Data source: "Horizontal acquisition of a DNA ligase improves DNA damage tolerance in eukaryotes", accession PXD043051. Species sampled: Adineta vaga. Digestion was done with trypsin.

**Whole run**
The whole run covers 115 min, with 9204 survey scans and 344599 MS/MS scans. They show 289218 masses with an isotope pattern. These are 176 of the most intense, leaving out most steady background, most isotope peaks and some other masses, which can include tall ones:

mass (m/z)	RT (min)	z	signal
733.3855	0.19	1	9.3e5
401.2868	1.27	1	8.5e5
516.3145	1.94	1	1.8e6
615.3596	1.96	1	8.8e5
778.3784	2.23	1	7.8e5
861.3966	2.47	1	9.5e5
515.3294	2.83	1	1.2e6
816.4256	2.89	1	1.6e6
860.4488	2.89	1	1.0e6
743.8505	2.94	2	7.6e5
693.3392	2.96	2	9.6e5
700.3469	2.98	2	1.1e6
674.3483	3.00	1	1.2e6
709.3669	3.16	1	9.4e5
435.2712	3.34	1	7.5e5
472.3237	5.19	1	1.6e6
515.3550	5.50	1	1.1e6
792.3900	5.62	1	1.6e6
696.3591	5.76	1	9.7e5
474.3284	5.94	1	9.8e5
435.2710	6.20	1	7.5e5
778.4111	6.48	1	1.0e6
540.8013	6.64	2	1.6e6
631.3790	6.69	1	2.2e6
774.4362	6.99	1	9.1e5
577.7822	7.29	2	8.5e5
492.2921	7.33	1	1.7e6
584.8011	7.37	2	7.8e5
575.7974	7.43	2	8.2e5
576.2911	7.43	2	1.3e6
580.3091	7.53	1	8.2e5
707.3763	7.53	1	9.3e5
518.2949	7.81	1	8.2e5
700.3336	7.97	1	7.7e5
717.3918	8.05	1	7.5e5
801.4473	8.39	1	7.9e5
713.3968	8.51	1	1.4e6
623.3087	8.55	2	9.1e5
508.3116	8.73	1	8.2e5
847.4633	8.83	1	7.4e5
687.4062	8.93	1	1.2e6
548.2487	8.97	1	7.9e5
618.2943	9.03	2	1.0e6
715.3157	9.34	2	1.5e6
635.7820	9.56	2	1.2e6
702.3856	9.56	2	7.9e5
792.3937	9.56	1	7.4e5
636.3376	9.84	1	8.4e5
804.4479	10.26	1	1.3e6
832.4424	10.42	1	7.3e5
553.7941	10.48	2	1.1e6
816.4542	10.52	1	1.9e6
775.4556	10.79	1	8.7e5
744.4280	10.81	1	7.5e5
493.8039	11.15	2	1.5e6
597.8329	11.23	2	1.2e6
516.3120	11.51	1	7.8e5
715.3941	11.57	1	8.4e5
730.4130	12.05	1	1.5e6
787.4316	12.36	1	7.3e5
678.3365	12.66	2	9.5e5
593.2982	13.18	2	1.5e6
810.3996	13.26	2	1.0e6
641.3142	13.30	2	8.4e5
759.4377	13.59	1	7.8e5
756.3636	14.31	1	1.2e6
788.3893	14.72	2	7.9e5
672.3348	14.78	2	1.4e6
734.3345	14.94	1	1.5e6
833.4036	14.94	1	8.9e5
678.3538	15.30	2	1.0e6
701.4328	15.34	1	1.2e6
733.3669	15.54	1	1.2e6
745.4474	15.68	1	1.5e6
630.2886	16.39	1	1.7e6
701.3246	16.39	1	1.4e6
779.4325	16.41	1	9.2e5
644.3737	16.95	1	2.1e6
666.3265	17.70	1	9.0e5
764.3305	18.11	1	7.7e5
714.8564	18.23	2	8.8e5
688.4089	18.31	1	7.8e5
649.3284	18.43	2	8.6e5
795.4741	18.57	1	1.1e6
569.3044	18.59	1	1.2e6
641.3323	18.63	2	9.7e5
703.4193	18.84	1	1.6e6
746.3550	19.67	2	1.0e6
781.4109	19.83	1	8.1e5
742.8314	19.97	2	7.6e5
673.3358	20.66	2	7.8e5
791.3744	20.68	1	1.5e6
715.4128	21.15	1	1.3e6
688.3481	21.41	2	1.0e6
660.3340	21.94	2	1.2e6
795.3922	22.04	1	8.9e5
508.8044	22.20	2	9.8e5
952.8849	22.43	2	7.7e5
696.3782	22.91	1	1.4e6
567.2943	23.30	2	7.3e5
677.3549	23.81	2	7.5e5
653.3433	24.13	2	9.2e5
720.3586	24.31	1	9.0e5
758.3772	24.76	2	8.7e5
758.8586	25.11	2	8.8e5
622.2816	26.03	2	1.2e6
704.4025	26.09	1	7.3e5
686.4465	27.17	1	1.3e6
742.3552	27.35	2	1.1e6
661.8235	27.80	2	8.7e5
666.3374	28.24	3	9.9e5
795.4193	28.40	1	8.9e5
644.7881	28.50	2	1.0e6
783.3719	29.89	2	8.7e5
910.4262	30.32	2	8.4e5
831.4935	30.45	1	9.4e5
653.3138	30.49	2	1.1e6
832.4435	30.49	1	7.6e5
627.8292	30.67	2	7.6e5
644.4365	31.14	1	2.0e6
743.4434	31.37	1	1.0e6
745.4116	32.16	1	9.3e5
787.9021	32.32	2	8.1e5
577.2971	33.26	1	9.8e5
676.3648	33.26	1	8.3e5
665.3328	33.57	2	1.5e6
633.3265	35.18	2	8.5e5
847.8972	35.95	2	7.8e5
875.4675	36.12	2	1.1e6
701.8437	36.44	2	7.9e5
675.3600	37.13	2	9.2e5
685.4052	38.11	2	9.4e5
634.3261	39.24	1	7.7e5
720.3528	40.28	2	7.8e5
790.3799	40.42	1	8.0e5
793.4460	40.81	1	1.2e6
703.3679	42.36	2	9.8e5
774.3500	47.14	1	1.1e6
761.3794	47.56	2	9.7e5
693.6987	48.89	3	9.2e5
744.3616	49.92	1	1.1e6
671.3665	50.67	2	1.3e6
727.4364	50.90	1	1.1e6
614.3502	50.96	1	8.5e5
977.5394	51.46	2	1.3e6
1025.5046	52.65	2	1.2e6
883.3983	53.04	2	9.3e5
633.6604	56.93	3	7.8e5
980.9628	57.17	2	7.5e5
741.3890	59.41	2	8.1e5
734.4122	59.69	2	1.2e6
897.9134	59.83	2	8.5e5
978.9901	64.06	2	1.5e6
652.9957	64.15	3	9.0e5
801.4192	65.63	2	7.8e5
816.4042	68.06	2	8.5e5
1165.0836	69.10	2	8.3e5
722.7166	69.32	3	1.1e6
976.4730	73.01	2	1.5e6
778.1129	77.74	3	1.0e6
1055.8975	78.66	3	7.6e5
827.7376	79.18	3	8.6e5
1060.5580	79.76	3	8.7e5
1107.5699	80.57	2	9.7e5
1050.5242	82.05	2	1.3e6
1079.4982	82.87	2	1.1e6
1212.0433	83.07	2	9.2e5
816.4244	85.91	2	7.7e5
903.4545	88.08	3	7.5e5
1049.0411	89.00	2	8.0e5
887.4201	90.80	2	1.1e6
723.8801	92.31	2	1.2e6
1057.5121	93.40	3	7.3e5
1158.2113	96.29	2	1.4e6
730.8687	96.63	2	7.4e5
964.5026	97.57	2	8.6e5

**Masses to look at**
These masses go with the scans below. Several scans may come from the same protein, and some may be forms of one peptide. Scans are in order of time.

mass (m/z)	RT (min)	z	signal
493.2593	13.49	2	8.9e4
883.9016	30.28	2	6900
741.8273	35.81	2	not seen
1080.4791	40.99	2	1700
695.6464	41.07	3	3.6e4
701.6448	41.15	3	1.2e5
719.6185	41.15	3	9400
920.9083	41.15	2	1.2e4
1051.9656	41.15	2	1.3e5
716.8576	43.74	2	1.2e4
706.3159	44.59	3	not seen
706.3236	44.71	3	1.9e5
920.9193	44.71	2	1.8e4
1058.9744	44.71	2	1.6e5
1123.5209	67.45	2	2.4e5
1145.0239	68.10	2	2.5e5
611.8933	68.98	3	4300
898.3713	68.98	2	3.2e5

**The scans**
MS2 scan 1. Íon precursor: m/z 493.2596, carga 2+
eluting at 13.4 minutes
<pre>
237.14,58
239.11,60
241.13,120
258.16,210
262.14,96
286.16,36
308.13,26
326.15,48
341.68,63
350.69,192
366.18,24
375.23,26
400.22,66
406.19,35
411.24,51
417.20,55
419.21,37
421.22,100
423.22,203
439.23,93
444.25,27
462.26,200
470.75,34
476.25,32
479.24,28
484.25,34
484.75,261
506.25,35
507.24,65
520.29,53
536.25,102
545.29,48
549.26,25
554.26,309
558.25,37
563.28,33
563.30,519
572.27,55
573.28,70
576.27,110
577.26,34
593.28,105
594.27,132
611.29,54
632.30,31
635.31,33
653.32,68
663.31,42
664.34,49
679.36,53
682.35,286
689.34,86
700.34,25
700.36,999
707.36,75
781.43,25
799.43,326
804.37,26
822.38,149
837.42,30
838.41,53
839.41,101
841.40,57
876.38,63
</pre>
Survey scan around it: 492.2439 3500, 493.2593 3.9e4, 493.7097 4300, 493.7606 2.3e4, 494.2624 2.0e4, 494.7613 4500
Annotated peaks: 237.14 = int(VH); 239.11 = int(HT); 258.16 = a2; 262.14 = y2; 286.16 = b2; 326.15 = int(HTS); 341.68 = y6-H2O^2+; 350.69 = y6^2+; 375.23 = y3; 400.22 = y7^2+; 417.20 = int(TSID); 423.22 = b3; 439.23 = int(HTSI); 444.25 = y4-H2O; 462.26 = y4; 484.25 = prec-H2O^2+; 484.75 = prec-NH3^2+; 506.25 = b4-H2O; 545.29 = y5-H2O; 563.30 = y5; 593.28 = b5-H2O; 611.29 = b5; 682.35 = y6-H2O; 700.36 = y6; 781.43 = y7-H2O; 799.43 = y7; 839.41 = b7
ID: WVHTSIDK - 99%

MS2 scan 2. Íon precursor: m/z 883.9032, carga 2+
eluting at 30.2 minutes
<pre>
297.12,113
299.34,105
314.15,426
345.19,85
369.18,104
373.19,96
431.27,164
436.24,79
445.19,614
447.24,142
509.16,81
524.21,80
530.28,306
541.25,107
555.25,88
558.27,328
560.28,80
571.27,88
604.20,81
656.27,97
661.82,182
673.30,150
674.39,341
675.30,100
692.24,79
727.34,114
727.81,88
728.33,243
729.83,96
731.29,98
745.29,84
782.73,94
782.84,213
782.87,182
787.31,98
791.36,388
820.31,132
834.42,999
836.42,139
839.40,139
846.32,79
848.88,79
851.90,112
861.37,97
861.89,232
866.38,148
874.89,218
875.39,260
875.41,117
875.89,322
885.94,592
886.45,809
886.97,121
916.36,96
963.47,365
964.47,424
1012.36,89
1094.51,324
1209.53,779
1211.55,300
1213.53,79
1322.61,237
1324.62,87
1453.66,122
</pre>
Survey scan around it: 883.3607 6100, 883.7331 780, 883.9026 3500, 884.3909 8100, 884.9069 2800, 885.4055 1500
Annotated peaks: 297.12 = b3-NH3; 314.15 = b3; 373.19 = int(QMI); 431.27 = y3; 445.19 = b4; 530.28 = a5; 541.25 = b5-NH3; 558.27 = b5; 656.27 = b6-NH3; 661.82 = y11^2+; 673.30 = b6; 674.39 = y6; 727.34 = y12^2+; 782.84 = y13-NH3^2+; 787.31 = b7-NH3; 791.36 = y13^2+; 834.42 = y7; 874.89 = prec-H2O^2+; 875.39 = prec-NH3^2+; 875.89 = prec-NH3^2+ M+1; 916.36 = b8-NH3; 963.47 = y8; 964.47 = y8 M+1; 1094.51 = y9; 1209.53 = y10; 1322.61 = y11; 1453.66 = y12
ID: GQQMIDMEC[Carbamidomethyl]GSVK[Carbamidomethyl]AR - 70%

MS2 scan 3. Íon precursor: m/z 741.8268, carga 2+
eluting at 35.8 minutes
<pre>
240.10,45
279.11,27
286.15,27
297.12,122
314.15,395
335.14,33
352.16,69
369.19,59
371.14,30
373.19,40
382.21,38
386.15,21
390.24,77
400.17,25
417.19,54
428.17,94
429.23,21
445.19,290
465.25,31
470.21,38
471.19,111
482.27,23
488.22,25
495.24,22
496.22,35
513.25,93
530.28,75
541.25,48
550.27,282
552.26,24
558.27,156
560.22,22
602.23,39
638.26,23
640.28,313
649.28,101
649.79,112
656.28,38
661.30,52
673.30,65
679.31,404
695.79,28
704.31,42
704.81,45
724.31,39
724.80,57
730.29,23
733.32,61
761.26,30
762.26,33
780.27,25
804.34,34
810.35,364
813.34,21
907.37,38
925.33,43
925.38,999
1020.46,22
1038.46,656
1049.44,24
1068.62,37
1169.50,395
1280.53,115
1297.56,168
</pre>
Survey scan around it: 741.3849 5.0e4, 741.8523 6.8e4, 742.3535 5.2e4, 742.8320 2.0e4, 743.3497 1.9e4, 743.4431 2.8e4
Annotated peaks: 286.15 = a3; 297.12 = b3-NH3; 314.15 = b3; 373.19 = int(QMI); 390.24 = y4; 417.19 = a4; 428.17 = b4-NH3; 445.19 = b4; 488.22 = int(QMID); 530.28 = a5; 541.25 = b5-NH3; 550.27 = y5; 558.27 = b5; 640.28 = y11-H2O^2+; 649.28 = y11^2+; 649.79 = y11^2+ M+1; 656.28 = b6-NH3; 661.30 = y6-H2O; 673.30 = b6; 679.31 = y6; 704.31 = y12-H2O^2+; 704.81 = y12-NH3^2+; 733.32 = prec-NH3^2+; 804.34 = b7; 810.35 = y7; 907.37 = y8-H2O; 925.38 = y8; 1020.46 = y9-H2O; 1038.46 = y9; 1169.50 = y10; 1280.53 = y11-NH3; 1297.56 = y11
ID: GQQMIDMEC[Carbamidomethyl]GSVK - 99%

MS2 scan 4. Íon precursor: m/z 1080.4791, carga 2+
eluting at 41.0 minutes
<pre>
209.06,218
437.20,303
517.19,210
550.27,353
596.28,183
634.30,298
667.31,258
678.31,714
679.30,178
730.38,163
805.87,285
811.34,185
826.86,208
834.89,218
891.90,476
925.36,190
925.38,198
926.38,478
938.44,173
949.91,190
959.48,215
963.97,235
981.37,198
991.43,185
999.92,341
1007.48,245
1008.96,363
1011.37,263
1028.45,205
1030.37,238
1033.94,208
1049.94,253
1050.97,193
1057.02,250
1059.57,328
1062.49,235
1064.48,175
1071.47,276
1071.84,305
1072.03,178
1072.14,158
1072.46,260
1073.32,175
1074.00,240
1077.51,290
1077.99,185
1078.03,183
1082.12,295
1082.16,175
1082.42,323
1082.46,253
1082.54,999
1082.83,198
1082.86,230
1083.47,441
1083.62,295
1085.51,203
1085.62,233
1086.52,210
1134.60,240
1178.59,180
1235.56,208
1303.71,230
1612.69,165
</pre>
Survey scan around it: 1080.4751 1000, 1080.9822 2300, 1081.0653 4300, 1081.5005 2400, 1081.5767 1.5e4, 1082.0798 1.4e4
Annotated peaks: 550.27 = y5; 678.31 = b5; 679.30 = y6; 891.90 = y15^2+; 925.38 = y8; 991.43 = b8; 1071.47 = prec-H2O^2+; 1235.56 = b10
ID: YVDDK[Carbamidomethyl]GQQMIDMEC[Carbamidomethyl]GSVK - 20%; YVDD[Carbamidomethyl]KGQQMIDMEC[Carbamidomethyl]GSVK - 15%
The site of the modification is ambiguous.

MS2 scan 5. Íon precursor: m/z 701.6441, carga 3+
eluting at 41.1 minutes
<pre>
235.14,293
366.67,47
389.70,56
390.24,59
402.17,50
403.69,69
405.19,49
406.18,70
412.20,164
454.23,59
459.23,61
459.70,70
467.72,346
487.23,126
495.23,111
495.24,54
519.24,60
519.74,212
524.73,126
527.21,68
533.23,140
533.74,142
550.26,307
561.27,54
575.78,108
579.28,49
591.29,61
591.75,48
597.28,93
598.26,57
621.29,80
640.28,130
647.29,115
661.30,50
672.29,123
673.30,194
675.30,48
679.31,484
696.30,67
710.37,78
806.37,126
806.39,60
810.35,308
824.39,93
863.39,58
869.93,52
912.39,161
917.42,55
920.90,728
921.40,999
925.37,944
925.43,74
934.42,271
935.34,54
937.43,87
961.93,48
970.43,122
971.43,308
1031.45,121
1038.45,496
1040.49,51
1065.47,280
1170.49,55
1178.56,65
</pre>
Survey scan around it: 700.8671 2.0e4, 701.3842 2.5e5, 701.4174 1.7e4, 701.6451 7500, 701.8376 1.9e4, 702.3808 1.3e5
Relative to scan 3, the neutral mass is about 620.27 Da heavier. Recurring here: that scan's y4, y5, y6, y7, y8 and y9. Moved by the same mass: that scan's b3 to 934.42 (b8 here), b4 to 1065.47 (b9 here), b5 to 1178.56 (b10 here).
Annotated peaks: 235.14 = a2; 390.24 = y4; 403.69 = b7^2+; 467.72 = b8^2+; 519.74 = y9^2+; 524.73 = b9-NH3^2+; 533.23 = b9^2+; 533.74 = b9^2+ M+1; 550.26 = y5; 621.29 = b5; 640.28 = y11-H2O^2+; 647.29 = b11^2+; 661.30 = y6-H2O; 679.31 = y6; 806.37 = b7; 810.35 = y7; 863.39 = y15^2+; 912.39 = y16-NH3^2+; 917.42 = b8-NH3; 920.90 = y16^2+; 921.40 = y16^2+ M+1; 925.37 = y8; 934.42 = b8; 961.93 = y17-NH3^2+; 970.43 = y17^2+; 1038.45 = y9; 1065.47 = b9; 1178.56 = b10
ID: YVDDKGQQMIDMEC[Carbamidomethyl]GSVK - 99%

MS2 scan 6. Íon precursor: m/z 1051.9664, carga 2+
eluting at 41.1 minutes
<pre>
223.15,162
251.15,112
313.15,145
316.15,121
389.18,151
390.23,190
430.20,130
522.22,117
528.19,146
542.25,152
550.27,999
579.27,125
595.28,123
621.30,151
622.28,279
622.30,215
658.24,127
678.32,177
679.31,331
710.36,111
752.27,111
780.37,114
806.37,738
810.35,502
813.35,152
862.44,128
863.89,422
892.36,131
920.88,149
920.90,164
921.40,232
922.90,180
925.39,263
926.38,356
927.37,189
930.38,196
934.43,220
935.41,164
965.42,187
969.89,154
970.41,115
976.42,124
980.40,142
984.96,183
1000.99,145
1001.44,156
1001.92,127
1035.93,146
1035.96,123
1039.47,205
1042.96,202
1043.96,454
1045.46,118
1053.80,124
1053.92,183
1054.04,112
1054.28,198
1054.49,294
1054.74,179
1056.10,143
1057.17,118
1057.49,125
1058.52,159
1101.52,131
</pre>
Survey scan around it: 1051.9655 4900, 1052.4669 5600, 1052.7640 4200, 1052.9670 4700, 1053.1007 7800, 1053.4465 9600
The same neutral mass as scan 5, at another charge and at about the same time. Recurring here: scan 5's b7, b8, y4, y5, y6, y7, y8 and y16^2+.
Annotated peaks: 390.23 = y4; 550.27 = y5; 621.30 = b5; 678.32 = b6; 679.31 = y6; 806.37 = b7; 810.35 = y7; 920.88 = b16-NH3^2+; 920.90 = y16^2+; 921.40 = y16^2+ M+1; 925.39 = y8; 934.43 = b8; 970.41 = b17-NH3^2+; 1042.96 = prec-H2O^2+
ID: YVDDKGQQMIDMEC[Carbamidomethyl]GSVK - 99%

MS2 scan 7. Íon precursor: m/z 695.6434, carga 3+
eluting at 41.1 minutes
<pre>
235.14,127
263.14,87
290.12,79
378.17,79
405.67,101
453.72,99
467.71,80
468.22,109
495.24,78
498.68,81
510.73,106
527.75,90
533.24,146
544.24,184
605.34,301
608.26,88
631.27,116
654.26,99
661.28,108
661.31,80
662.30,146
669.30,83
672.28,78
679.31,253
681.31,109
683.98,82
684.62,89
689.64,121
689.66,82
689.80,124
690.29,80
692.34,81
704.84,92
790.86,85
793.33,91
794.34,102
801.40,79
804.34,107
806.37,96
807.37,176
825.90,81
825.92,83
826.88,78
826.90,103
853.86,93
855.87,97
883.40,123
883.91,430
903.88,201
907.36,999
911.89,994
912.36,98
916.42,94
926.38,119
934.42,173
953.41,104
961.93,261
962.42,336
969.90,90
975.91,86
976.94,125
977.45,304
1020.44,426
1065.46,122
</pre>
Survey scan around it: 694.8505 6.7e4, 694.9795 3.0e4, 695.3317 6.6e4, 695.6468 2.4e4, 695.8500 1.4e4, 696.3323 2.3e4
Against scan 5, this peptide measures about 18.00 Da lighter. The peaks in common include scan 5's b7, b8, b8^2+, b9, b9^2+ and y6. Moved by the same mass, divided by the ion's charge: that scan's y8 to 907.36, y9 to 1020.44, y9^2+ to 510.73, y16^2+ to 911.89.
Annotated peaks: 235.14 = a2; 263.14 = b2; 378.17 = b3; 405.67 = y7^2+; 467.71 = b8^2+; 510.73 = y9^2+; 533.24 = b9^2+; 608.26 = y16^3+; 631.27 = y11-H2O^2+; 661.28 = b6-NH3; 679.31 = y6; 689.64 = prec-H2O^3+; 806.37 = b7; 907.36 = y8; 911.89 = y16^2+; 916.42 = b8-H2O; 934.42 = b8; 969.90 = b17^2+; 1020.44 = y9; 1065.46 = b9
ID: YVDDKGQQMID[Dehydrated]MEC[Carbamidomethyl]GSVK - 80%

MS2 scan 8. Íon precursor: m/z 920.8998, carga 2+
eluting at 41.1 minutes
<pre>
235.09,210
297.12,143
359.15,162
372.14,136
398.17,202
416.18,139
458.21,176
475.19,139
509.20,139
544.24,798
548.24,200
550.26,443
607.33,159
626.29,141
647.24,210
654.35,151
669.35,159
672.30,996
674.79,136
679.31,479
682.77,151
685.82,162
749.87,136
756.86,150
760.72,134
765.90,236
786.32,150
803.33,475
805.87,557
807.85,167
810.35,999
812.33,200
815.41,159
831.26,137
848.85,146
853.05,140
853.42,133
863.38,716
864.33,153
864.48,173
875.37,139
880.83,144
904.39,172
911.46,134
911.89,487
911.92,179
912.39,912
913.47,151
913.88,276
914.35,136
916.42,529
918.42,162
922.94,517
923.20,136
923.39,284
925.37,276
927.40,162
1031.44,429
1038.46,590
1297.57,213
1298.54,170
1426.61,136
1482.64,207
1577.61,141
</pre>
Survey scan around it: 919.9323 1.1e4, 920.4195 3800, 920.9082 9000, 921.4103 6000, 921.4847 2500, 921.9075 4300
Against scan 5, the neutral mass is about 262.13 Da lighter. The two peak together, so the shorter may have broken off the longer in the ion source. Shared peaks include scan 5's y5, y6, y7, y8, y9 and y15^2+. Moved by the same mass: that scan's b7 to 544.24 (b5 here), b8 to 672.30 (b6 here), b9 to 803.33 (b7 here), b10 to 916.42 (b8 here).
Annotated peaks: 359.15 = b3; 398.17 = b4-H2O; 416.18 = b4; 544.24 = b5; 550.26 = y5; 672.30 = b6; 679.31 = y6; 786.32 = b7-NH3; 803.33 = b7; 805.87 = y14^2+; 810.35 = y7; 863.38 = y15^2+; 911.89 = prec-H2O^2+; 912.39 = prec-NH3^2+; 916.42 = b8; 925.37 = y8; 1031.44 = b9; 1038.46 = y9; 1297.57 = y11; 1482.64 = y13; 1577.61 = b14-H2O
ID: DDKGQQMIDMEC[Carbamidomethyl]GSVK - 99%

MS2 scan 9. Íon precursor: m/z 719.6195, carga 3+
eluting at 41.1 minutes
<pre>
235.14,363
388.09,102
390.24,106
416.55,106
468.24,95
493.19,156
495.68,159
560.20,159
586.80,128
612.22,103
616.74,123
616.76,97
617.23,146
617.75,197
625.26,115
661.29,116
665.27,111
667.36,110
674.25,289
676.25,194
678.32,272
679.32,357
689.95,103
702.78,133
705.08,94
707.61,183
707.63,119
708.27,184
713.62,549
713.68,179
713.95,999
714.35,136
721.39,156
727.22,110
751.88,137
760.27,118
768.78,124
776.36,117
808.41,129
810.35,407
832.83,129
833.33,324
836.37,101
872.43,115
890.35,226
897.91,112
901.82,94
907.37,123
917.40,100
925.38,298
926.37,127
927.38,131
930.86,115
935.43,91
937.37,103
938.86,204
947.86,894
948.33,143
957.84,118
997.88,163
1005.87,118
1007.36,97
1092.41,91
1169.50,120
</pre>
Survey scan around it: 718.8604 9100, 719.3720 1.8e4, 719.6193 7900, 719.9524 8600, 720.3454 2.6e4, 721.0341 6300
Annotated peaks: nothing assigned
ID: unknown

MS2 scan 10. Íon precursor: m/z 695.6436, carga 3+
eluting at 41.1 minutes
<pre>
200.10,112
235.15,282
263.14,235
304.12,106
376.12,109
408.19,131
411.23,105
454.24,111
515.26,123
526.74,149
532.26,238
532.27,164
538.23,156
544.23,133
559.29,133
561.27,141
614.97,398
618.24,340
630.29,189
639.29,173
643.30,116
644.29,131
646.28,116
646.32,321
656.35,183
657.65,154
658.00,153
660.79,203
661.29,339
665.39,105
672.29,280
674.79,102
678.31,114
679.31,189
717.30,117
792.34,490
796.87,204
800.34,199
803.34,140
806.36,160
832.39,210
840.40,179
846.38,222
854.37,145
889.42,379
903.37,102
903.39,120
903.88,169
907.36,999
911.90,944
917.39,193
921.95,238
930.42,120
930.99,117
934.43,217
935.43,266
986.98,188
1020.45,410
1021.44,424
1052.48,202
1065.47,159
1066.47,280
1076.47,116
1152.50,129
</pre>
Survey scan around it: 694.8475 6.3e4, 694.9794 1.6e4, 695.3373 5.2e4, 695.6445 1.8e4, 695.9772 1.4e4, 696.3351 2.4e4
Relative to scan 5, this peptide measures about 18.00 Da lighter. Shared peaks include that scan's b7, b8 and b9. Shifted by that mass: that scan's y5 to 532.26, y6 to 661.29, y7 to 792.34, y8 to 907.36, y9 to 1020.45.
Annotated peaks: 235.15 = a2; 263.14 = b2; 376.12 = int(DME); 532.26 = y5; 661.29 = y6; 678.31 = b6; 792.34 = y7; 796.87 = y14^2+; 806.36 = b7; 854.37 = y15^2+; 903.39 = y16-NH3^2+; 903.88 = y16-NH3^2+ M+1; 907.36 = y8; 911.90 = y16^2+; 917.39 = b8-NH3; 934.43 = b8; 1020.45 = y9; 1065.47 = b9
ID: YVDDKGQQMIDMEC[Carbamidomethyl]GS[Dehydrated]VK - 80%

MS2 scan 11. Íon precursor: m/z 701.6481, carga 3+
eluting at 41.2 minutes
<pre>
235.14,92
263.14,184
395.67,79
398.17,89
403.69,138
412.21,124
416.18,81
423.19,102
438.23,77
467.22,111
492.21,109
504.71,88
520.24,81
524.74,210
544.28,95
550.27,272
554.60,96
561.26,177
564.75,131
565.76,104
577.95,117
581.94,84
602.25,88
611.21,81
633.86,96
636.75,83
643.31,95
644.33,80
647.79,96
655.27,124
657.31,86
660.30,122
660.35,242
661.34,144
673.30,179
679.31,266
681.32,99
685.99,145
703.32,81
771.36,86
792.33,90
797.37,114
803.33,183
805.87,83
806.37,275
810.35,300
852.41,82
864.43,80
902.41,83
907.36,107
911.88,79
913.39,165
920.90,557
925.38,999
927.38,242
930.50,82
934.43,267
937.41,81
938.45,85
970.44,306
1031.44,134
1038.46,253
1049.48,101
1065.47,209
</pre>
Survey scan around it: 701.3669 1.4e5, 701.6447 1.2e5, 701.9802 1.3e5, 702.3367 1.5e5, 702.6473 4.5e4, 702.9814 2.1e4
The same neutral mass as scan 6, in a different charge state and at about the same time. Recurring here: scan 6's b7, b8, y5, y6, y7, y8 and y16^2+.
Annotated peaks: 235.14 = a2; 263.14 = b2; 403.69 = b7^2+; 416.18 = int(DDKG); 550.27 = y5; 660.30 = b6-H2O; 679.31 = y6; 792.33 = y7-H2O; 797.37 = y14-NH3^2+; 805.87 = y14^2+; 806.37 = b7; 810.35 = y7; 907.36 = y8-H2O; 911.88 = y16-H2O^2+; 920.90 = y16^2+; 925.38 = y8; 934.43 = b8; 970.44 = y17^2+; 1038.46 = y9; 1065.47 = b9
ID: YVDDKGQQMIDMEC[Carbamidomethyl]GSVK - 99%

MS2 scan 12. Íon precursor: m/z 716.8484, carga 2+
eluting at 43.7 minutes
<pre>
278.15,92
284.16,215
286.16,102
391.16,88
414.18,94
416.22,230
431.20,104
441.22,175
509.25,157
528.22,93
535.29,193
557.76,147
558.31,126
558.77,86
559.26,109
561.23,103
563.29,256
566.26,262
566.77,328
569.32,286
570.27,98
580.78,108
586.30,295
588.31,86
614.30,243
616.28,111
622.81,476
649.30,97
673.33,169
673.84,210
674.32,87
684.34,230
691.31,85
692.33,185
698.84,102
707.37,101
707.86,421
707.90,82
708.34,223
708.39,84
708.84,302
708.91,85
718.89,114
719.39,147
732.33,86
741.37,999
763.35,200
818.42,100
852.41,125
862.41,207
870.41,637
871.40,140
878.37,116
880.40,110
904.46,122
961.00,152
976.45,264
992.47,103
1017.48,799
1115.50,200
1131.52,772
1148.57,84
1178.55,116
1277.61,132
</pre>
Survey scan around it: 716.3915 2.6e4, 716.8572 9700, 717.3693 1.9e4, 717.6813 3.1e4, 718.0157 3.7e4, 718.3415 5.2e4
Annotated peaks: 284.16 = b3-H2O; 286.16 = int(WV); 391.16 = int(NFE); 416.22 = b4; 441.22 = y3; 509.25 = y8^2+; 557.76 = y9-NH3^2+; 563.29 = b5; 566.26 = y9^2+; 566.77 = y9^2+ M+1; 569.32 = y4; 580.78 = b10-H2O^2+; 614.30 = y10-NH3^2+; 622.81 = y10^2+; 673.33 = y11^2+; 673.84 = y11^2+ M+1; 674.32 = b6-H2O; 684.34 = y5; 692.33 = b6; 708.34 = prec-NH3^2+; 708.84 = prec-NH3^2+ M+1; 732.33 = b7-NH3; 741.37 = y6; 852.41 = y7-H2O; 870.41 = y7; 992.47 = b9; 1017.48 = y8; 1131.52 = y9; 1178.55 = b10; 1277.61 = b11
ID: STINFEGDKWVH - 99%

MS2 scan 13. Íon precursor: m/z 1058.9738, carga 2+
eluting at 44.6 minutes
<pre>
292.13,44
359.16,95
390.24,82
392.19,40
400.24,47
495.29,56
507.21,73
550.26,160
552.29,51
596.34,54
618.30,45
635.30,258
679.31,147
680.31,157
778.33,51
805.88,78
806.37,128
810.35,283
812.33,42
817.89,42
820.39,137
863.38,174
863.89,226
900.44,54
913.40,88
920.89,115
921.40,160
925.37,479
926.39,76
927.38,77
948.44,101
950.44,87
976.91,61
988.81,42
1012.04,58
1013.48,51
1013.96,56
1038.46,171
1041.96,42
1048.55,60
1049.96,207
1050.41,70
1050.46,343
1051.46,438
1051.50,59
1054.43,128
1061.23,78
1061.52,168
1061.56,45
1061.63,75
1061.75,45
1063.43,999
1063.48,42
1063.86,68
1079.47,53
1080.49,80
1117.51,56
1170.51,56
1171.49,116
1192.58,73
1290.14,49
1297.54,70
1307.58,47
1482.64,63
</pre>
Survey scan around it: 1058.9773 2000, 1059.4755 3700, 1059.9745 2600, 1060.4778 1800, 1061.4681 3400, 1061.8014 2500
Annotated peaks: nothing assigned
ID: unidentified

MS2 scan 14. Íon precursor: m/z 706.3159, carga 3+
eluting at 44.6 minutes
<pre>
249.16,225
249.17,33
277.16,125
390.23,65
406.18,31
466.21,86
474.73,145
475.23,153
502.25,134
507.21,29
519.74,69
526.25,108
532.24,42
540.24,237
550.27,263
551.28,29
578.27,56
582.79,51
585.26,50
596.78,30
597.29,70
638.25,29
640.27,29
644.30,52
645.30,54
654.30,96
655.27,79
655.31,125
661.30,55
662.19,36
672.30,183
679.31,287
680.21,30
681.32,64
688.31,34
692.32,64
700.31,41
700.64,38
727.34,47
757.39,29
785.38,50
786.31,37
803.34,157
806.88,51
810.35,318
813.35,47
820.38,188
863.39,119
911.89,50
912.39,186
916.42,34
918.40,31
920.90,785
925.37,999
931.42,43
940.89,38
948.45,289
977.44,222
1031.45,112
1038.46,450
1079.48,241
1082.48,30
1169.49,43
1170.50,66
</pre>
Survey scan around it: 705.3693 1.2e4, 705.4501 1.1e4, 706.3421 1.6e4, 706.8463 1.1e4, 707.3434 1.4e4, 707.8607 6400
Annotated peaks: nothing assigned
ID: unknown

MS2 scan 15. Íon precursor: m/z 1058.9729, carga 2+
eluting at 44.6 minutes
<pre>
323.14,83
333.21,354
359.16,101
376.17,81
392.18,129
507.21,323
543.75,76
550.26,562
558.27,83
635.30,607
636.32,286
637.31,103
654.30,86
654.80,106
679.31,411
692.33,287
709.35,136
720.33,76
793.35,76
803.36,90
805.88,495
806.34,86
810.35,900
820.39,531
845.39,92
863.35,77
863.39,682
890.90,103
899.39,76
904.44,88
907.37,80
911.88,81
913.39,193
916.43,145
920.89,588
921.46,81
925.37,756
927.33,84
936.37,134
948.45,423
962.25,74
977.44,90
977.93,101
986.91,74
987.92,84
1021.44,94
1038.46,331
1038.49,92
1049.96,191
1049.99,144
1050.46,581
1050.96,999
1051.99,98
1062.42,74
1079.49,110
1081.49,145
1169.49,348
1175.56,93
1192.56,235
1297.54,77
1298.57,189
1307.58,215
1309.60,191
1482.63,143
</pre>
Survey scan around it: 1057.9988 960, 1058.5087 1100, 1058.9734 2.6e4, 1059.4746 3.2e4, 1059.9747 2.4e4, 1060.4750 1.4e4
Annotated peaks: nothing assigned
ID: unidentified

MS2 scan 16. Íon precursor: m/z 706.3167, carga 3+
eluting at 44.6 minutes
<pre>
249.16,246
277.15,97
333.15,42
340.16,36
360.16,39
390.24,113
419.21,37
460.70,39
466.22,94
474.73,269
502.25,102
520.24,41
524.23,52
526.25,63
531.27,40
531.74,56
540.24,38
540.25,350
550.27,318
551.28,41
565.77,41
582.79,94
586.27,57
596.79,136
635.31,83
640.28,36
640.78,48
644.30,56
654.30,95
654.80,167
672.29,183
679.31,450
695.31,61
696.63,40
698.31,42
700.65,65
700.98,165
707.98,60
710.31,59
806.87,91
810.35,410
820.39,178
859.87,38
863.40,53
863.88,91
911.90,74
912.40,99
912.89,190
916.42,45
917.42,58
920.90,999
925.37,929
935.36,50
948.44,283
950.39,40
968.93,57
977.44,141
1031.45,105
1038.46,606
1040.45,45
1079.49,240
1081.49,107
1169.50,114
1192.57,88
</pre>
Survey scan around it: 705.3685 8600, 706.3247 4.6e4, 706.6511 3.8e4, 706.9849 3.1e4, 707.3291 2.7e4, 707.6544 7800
Annotated peaks: nothing assigned
ID: unknown

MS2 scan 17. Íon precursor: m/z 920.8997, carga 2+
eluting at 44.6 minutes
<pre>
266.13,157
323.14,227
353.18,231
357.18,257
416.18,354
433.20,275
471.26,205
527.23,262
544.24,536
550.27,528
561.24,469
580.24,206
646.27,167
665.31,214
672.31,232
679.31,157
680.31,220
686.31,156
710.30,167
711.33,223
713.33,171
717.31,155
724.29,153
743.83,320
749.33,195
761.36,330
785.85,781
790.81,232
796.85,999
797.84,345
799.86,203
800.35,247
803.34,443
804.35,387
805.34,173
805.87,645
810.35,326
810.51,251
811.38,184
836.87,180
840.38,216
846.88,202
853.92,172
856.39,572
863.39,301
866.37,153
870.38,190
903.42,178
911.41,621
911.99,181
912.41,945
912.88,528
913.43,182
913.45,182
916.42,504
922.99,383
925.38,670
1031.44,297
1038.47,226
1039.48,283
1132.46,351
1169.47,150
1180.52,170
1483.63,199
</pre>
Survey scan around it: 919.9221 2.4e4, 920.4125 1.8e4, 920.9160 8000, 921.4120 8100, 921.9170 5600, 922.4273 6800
Same precursor as scan 8, but 4 min later. Shared peaks include that scan's b9, y5, y6, y7, y8, y9, y14^2+ and y15^2+.
Annotated peaks: 416.18 = b4; 544.24 = b5; 550.27 = y5; 646.27 = b11^2+; 679.31 = y6; 796.85 = y14-H2O^2+; 803.34 = b7; 805.87 = y14^2+; 810.35 = y7; 863.39 = y15^2+; 916.42 = b8; 925.38 = y8; 1031.44 = b9; 1038.47 = y9; 1039.48 = y9 M+1
ID: DDKGQQMIDMEC[Carbamidomethyl]GSVK - 99%

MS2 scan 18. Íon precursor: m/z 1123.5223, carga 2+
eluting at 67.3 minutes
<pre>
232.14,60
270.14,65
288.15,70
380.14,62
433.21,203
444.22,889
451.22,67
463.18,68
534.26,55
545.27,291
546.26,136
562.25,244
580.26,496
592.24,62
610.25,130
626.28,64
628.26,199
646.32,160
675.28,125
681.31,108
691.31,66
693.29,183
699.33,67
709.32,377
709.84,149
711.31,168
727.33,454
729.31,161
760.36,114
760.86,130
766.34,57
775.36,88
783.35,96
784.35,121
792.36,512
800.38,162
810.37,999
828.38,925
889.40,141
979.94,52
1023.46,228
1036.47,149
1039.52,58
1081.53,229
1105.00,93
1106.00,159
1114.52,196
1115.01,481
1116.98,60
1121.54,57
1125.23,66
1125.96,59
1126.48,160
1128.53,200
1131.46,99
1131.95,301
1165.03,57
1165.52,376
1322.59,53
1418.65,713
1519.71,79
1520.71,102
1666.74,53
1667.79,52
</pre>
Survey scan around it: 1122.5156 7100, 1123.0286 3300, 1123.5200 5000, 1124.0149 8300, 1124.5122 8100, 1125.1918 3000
Annotated peaks: nothing assigned
ID: no reliable match

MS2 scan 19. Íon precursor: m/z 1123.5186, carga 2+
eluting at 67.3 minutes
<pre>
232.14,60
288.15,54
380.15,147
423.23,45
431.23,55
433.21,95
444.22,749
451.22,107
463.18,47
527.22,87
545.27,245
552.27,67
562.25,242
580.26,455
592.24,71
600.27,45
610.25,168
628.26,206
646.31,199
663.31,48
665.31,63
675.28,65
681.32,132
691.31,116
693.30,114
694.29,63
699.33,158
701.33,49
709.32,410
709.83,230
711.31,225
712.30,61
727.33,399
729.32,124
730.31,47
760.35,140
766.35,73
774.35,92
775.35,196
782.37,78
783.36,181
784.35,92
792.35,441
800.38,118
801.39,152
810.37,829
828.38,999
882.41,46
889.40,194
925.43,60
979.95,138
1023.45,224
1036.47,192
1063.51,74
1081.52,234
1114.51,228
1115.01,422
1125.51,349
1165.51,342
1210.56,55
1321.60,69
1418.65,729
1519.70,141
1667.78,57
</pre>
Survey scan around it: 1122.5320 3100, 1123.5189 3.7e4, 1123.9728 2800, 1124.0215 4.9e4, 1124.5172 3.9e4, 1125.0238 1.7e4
Annotated peaks: nothing assigned
ID: no reliable match

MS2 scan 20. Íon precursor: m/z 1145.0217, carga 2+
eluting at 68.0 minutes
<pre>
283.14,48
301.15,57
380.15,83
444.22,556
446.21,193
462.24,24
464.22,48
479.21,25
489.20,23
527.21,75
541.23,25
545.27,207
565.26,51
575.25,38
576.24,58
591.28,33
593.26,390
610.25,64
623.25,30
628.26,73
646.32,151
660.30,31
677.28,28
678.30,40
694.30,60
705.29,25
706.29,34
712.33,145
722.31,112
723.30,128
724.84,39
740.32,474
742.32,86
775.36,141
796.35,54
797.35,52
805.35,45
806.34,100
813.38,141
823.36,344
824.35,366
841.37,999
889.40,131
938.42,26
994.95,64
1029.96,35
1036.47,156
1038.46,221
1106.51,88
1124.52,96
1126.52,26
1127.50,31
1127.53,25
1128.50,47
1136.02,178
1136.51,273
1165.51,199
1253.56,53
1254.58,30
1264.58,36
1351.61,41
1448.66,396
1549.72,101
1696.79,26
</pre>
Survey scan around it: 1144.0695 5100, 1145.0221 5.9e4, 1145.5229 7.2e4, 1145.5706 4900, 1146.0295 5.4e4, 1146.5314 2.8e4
Annotated peaks: nothing assigned
ID: unidentified

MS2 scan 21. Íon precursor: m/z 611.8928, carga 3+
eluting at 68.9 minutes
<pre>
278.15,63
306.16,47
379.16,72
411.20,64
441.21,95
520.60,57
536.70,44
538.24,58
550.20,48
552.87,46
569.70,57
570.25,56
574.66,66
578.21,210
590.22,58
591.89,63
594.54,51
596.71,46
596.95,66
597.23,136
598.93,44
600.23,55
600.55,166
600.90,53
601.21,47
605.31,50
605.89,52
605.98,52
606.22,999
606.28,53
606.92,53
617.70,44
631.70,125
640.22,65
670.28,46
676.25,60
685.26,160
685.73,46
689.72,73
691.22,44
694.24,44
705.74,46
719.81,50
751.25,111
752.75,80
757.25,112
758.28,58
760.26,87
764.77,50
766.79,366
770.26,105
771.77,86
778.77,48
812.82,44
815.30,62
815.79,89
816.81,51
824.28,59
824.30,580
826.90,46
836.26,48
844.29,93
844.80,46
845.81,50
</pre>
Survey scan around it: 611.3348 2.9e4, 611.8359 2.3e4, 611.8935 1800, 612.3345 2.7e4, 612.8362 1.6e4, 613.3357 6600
Annotated peaks: 278.15 = y2; 441.21 = y3; 538.24 = y4-NH3; 569.70 = y9-NH3^2+; 578.21 = y9^2+; 605.89 = prec-H2O^3+; 606.22 = prec-NH3^3+; 670.28 = y5; 676.25 = y11-H2O^2+; 685.26 = y11^2+; 758.28 = y12-NH3^2+; 766.79 = y12^2+; 815.30 = y13-H2O^2+; 815.79 = y13-NH3^2+; 824.30 = y13^2+
ID: WDYVDGENFDNYMK plus a calcium ion in place of two protons (+37.947 Da), site not determined - 90%

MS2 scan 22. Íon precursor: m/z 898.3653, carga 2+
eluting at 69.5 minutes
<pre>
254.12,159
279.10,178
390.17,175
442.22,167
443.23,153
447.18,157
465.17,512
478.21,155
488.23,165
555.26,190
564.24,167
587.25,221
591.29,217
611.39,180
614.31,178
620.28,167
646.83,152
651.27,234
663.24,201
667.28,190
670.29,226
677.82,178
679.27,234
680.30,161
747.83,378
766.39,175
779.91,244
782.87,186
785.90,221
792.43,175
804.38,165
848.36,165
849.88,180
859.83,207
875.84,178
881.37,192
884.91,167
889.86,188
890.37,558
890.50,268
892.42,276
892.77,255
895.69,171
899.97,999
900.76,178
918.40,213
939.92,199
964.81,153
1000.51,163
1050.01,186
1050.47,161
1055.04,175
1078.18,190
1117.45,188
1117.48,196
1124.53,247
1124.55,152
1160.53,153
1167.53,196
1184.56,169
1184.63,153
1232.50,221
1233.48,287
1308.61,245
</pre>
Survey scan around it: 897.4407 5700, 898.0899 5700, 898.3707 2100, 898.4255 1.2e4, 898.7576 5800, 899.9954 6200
Annotated peaks: 465.17 = b3; 555.26 = y4; 564.24 = b4; 670.29 = y5; 679.27 = b5; 747.83 = y12^2+; 889.86 = prec-NH3^2+; 1117.48 = y9; 1232.50 = y10
ID: WDYVDGENFDNYMK - 90%

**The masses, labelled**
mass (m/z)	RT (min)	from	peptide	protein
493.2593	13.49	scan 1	WVHTSIDK	Lipocalin/cytosolic fatty-acid binding domain-containing protein (A0A815DBU8)
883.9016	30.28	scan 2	GQQMIDMEC[Carbamidomethyl]GSVK[Carbamidomethyl]AR (uncertain)	Lipocalin/cytosolic fatty-acid binding domain-containing protein (A0A815DBU8), if the peptide is right
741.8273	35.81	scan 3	GQQMIDMEC[Carbamidomethyl]GSVK	Lipocalin/cytosolic fatty-acid binding domain-containing protein (A0A815DBU8)
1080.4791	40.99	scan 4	YVDDK[Carbamidomethyl]GQQMIDMEC[Carbamidomethyl]GSVK (only a guess)	Lipocalin/cytosolic fatty-acid binding domain-containing protein (A0A815DBU8), if the peptide is right
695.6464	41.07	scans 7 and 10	YVDDKGQQMIDMEC[Carbamidomethyl]GS[Dehydrated]VK (uncertain)	Lipocalin/cytosolic fatty-acid binding domain-containing protein (A0A815DBU8), if the peptide is right
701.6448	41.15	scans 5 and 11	YVDDKGQQMIDMEC[Carbamidomethyl]GSVK	Lipocalin/cytosolic fatty-acid binding domain-containing protein (A0A815DBU8)
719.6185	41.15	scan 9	unlabelled	-
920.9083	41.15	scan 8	DDKGQQMIDMEC[Carbamidomethyl]GSVK	Lipocalin/cytosolic fatty-acid binding domain-containing protein (A0A815DBU8)
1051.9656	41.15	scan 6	YVDDKGQQMIDMEC[Carbamidomethyl]GSVK	Lipocalin/cytosolic fatty-acid binding domain-containing protein (A0A815DBU8)
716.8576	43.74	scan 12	STINFEGDKWVH	Lipocalin/cytosolic fatty-acid binding domain-containing protein (A0A815DBU8)
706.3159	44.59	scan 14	unlabelled	-
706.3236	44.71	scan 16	unlabelled	-
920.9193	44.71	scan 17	DDKGQQMIDMEC[Carbamidomethyl]GSVK	Lipocalin/cytosolic fatty-acid binding domain-containing protein (A0A815DBU8)
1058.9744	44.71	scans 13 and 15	unlabelled	-
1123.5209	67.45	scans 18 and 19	unlabelled	-
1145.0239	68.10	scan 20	unlabelled	-
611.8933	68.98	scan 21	WDYVDGENFDNYMK + a calcium ion in place of two protons (+37.947 Da) (site open)	Lipocalin/cytosolic fatty-acid binding domain-containing protein (A0A815DBU8)
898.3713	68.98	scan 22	WDYVDGENFDNYMK	Lipocalin/cytosolic fatty-acid binding domain-containing protein (A0A815DBU8)

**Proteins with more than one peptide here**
- Scans 1, 3, 5, 6, 8, 11, 12, 17, 21 and 22: 6 peptides of Lipocalin/cytosolic fatty-acid binding domain-containing protein (EDS130_LOCUS25946, A0A815DBU8, Adineta ricciae). These scans cover residues 11-24, 85-101 and 111-128 of its 137 residues. Scans 2, 4, 7 and 10 may belong here too.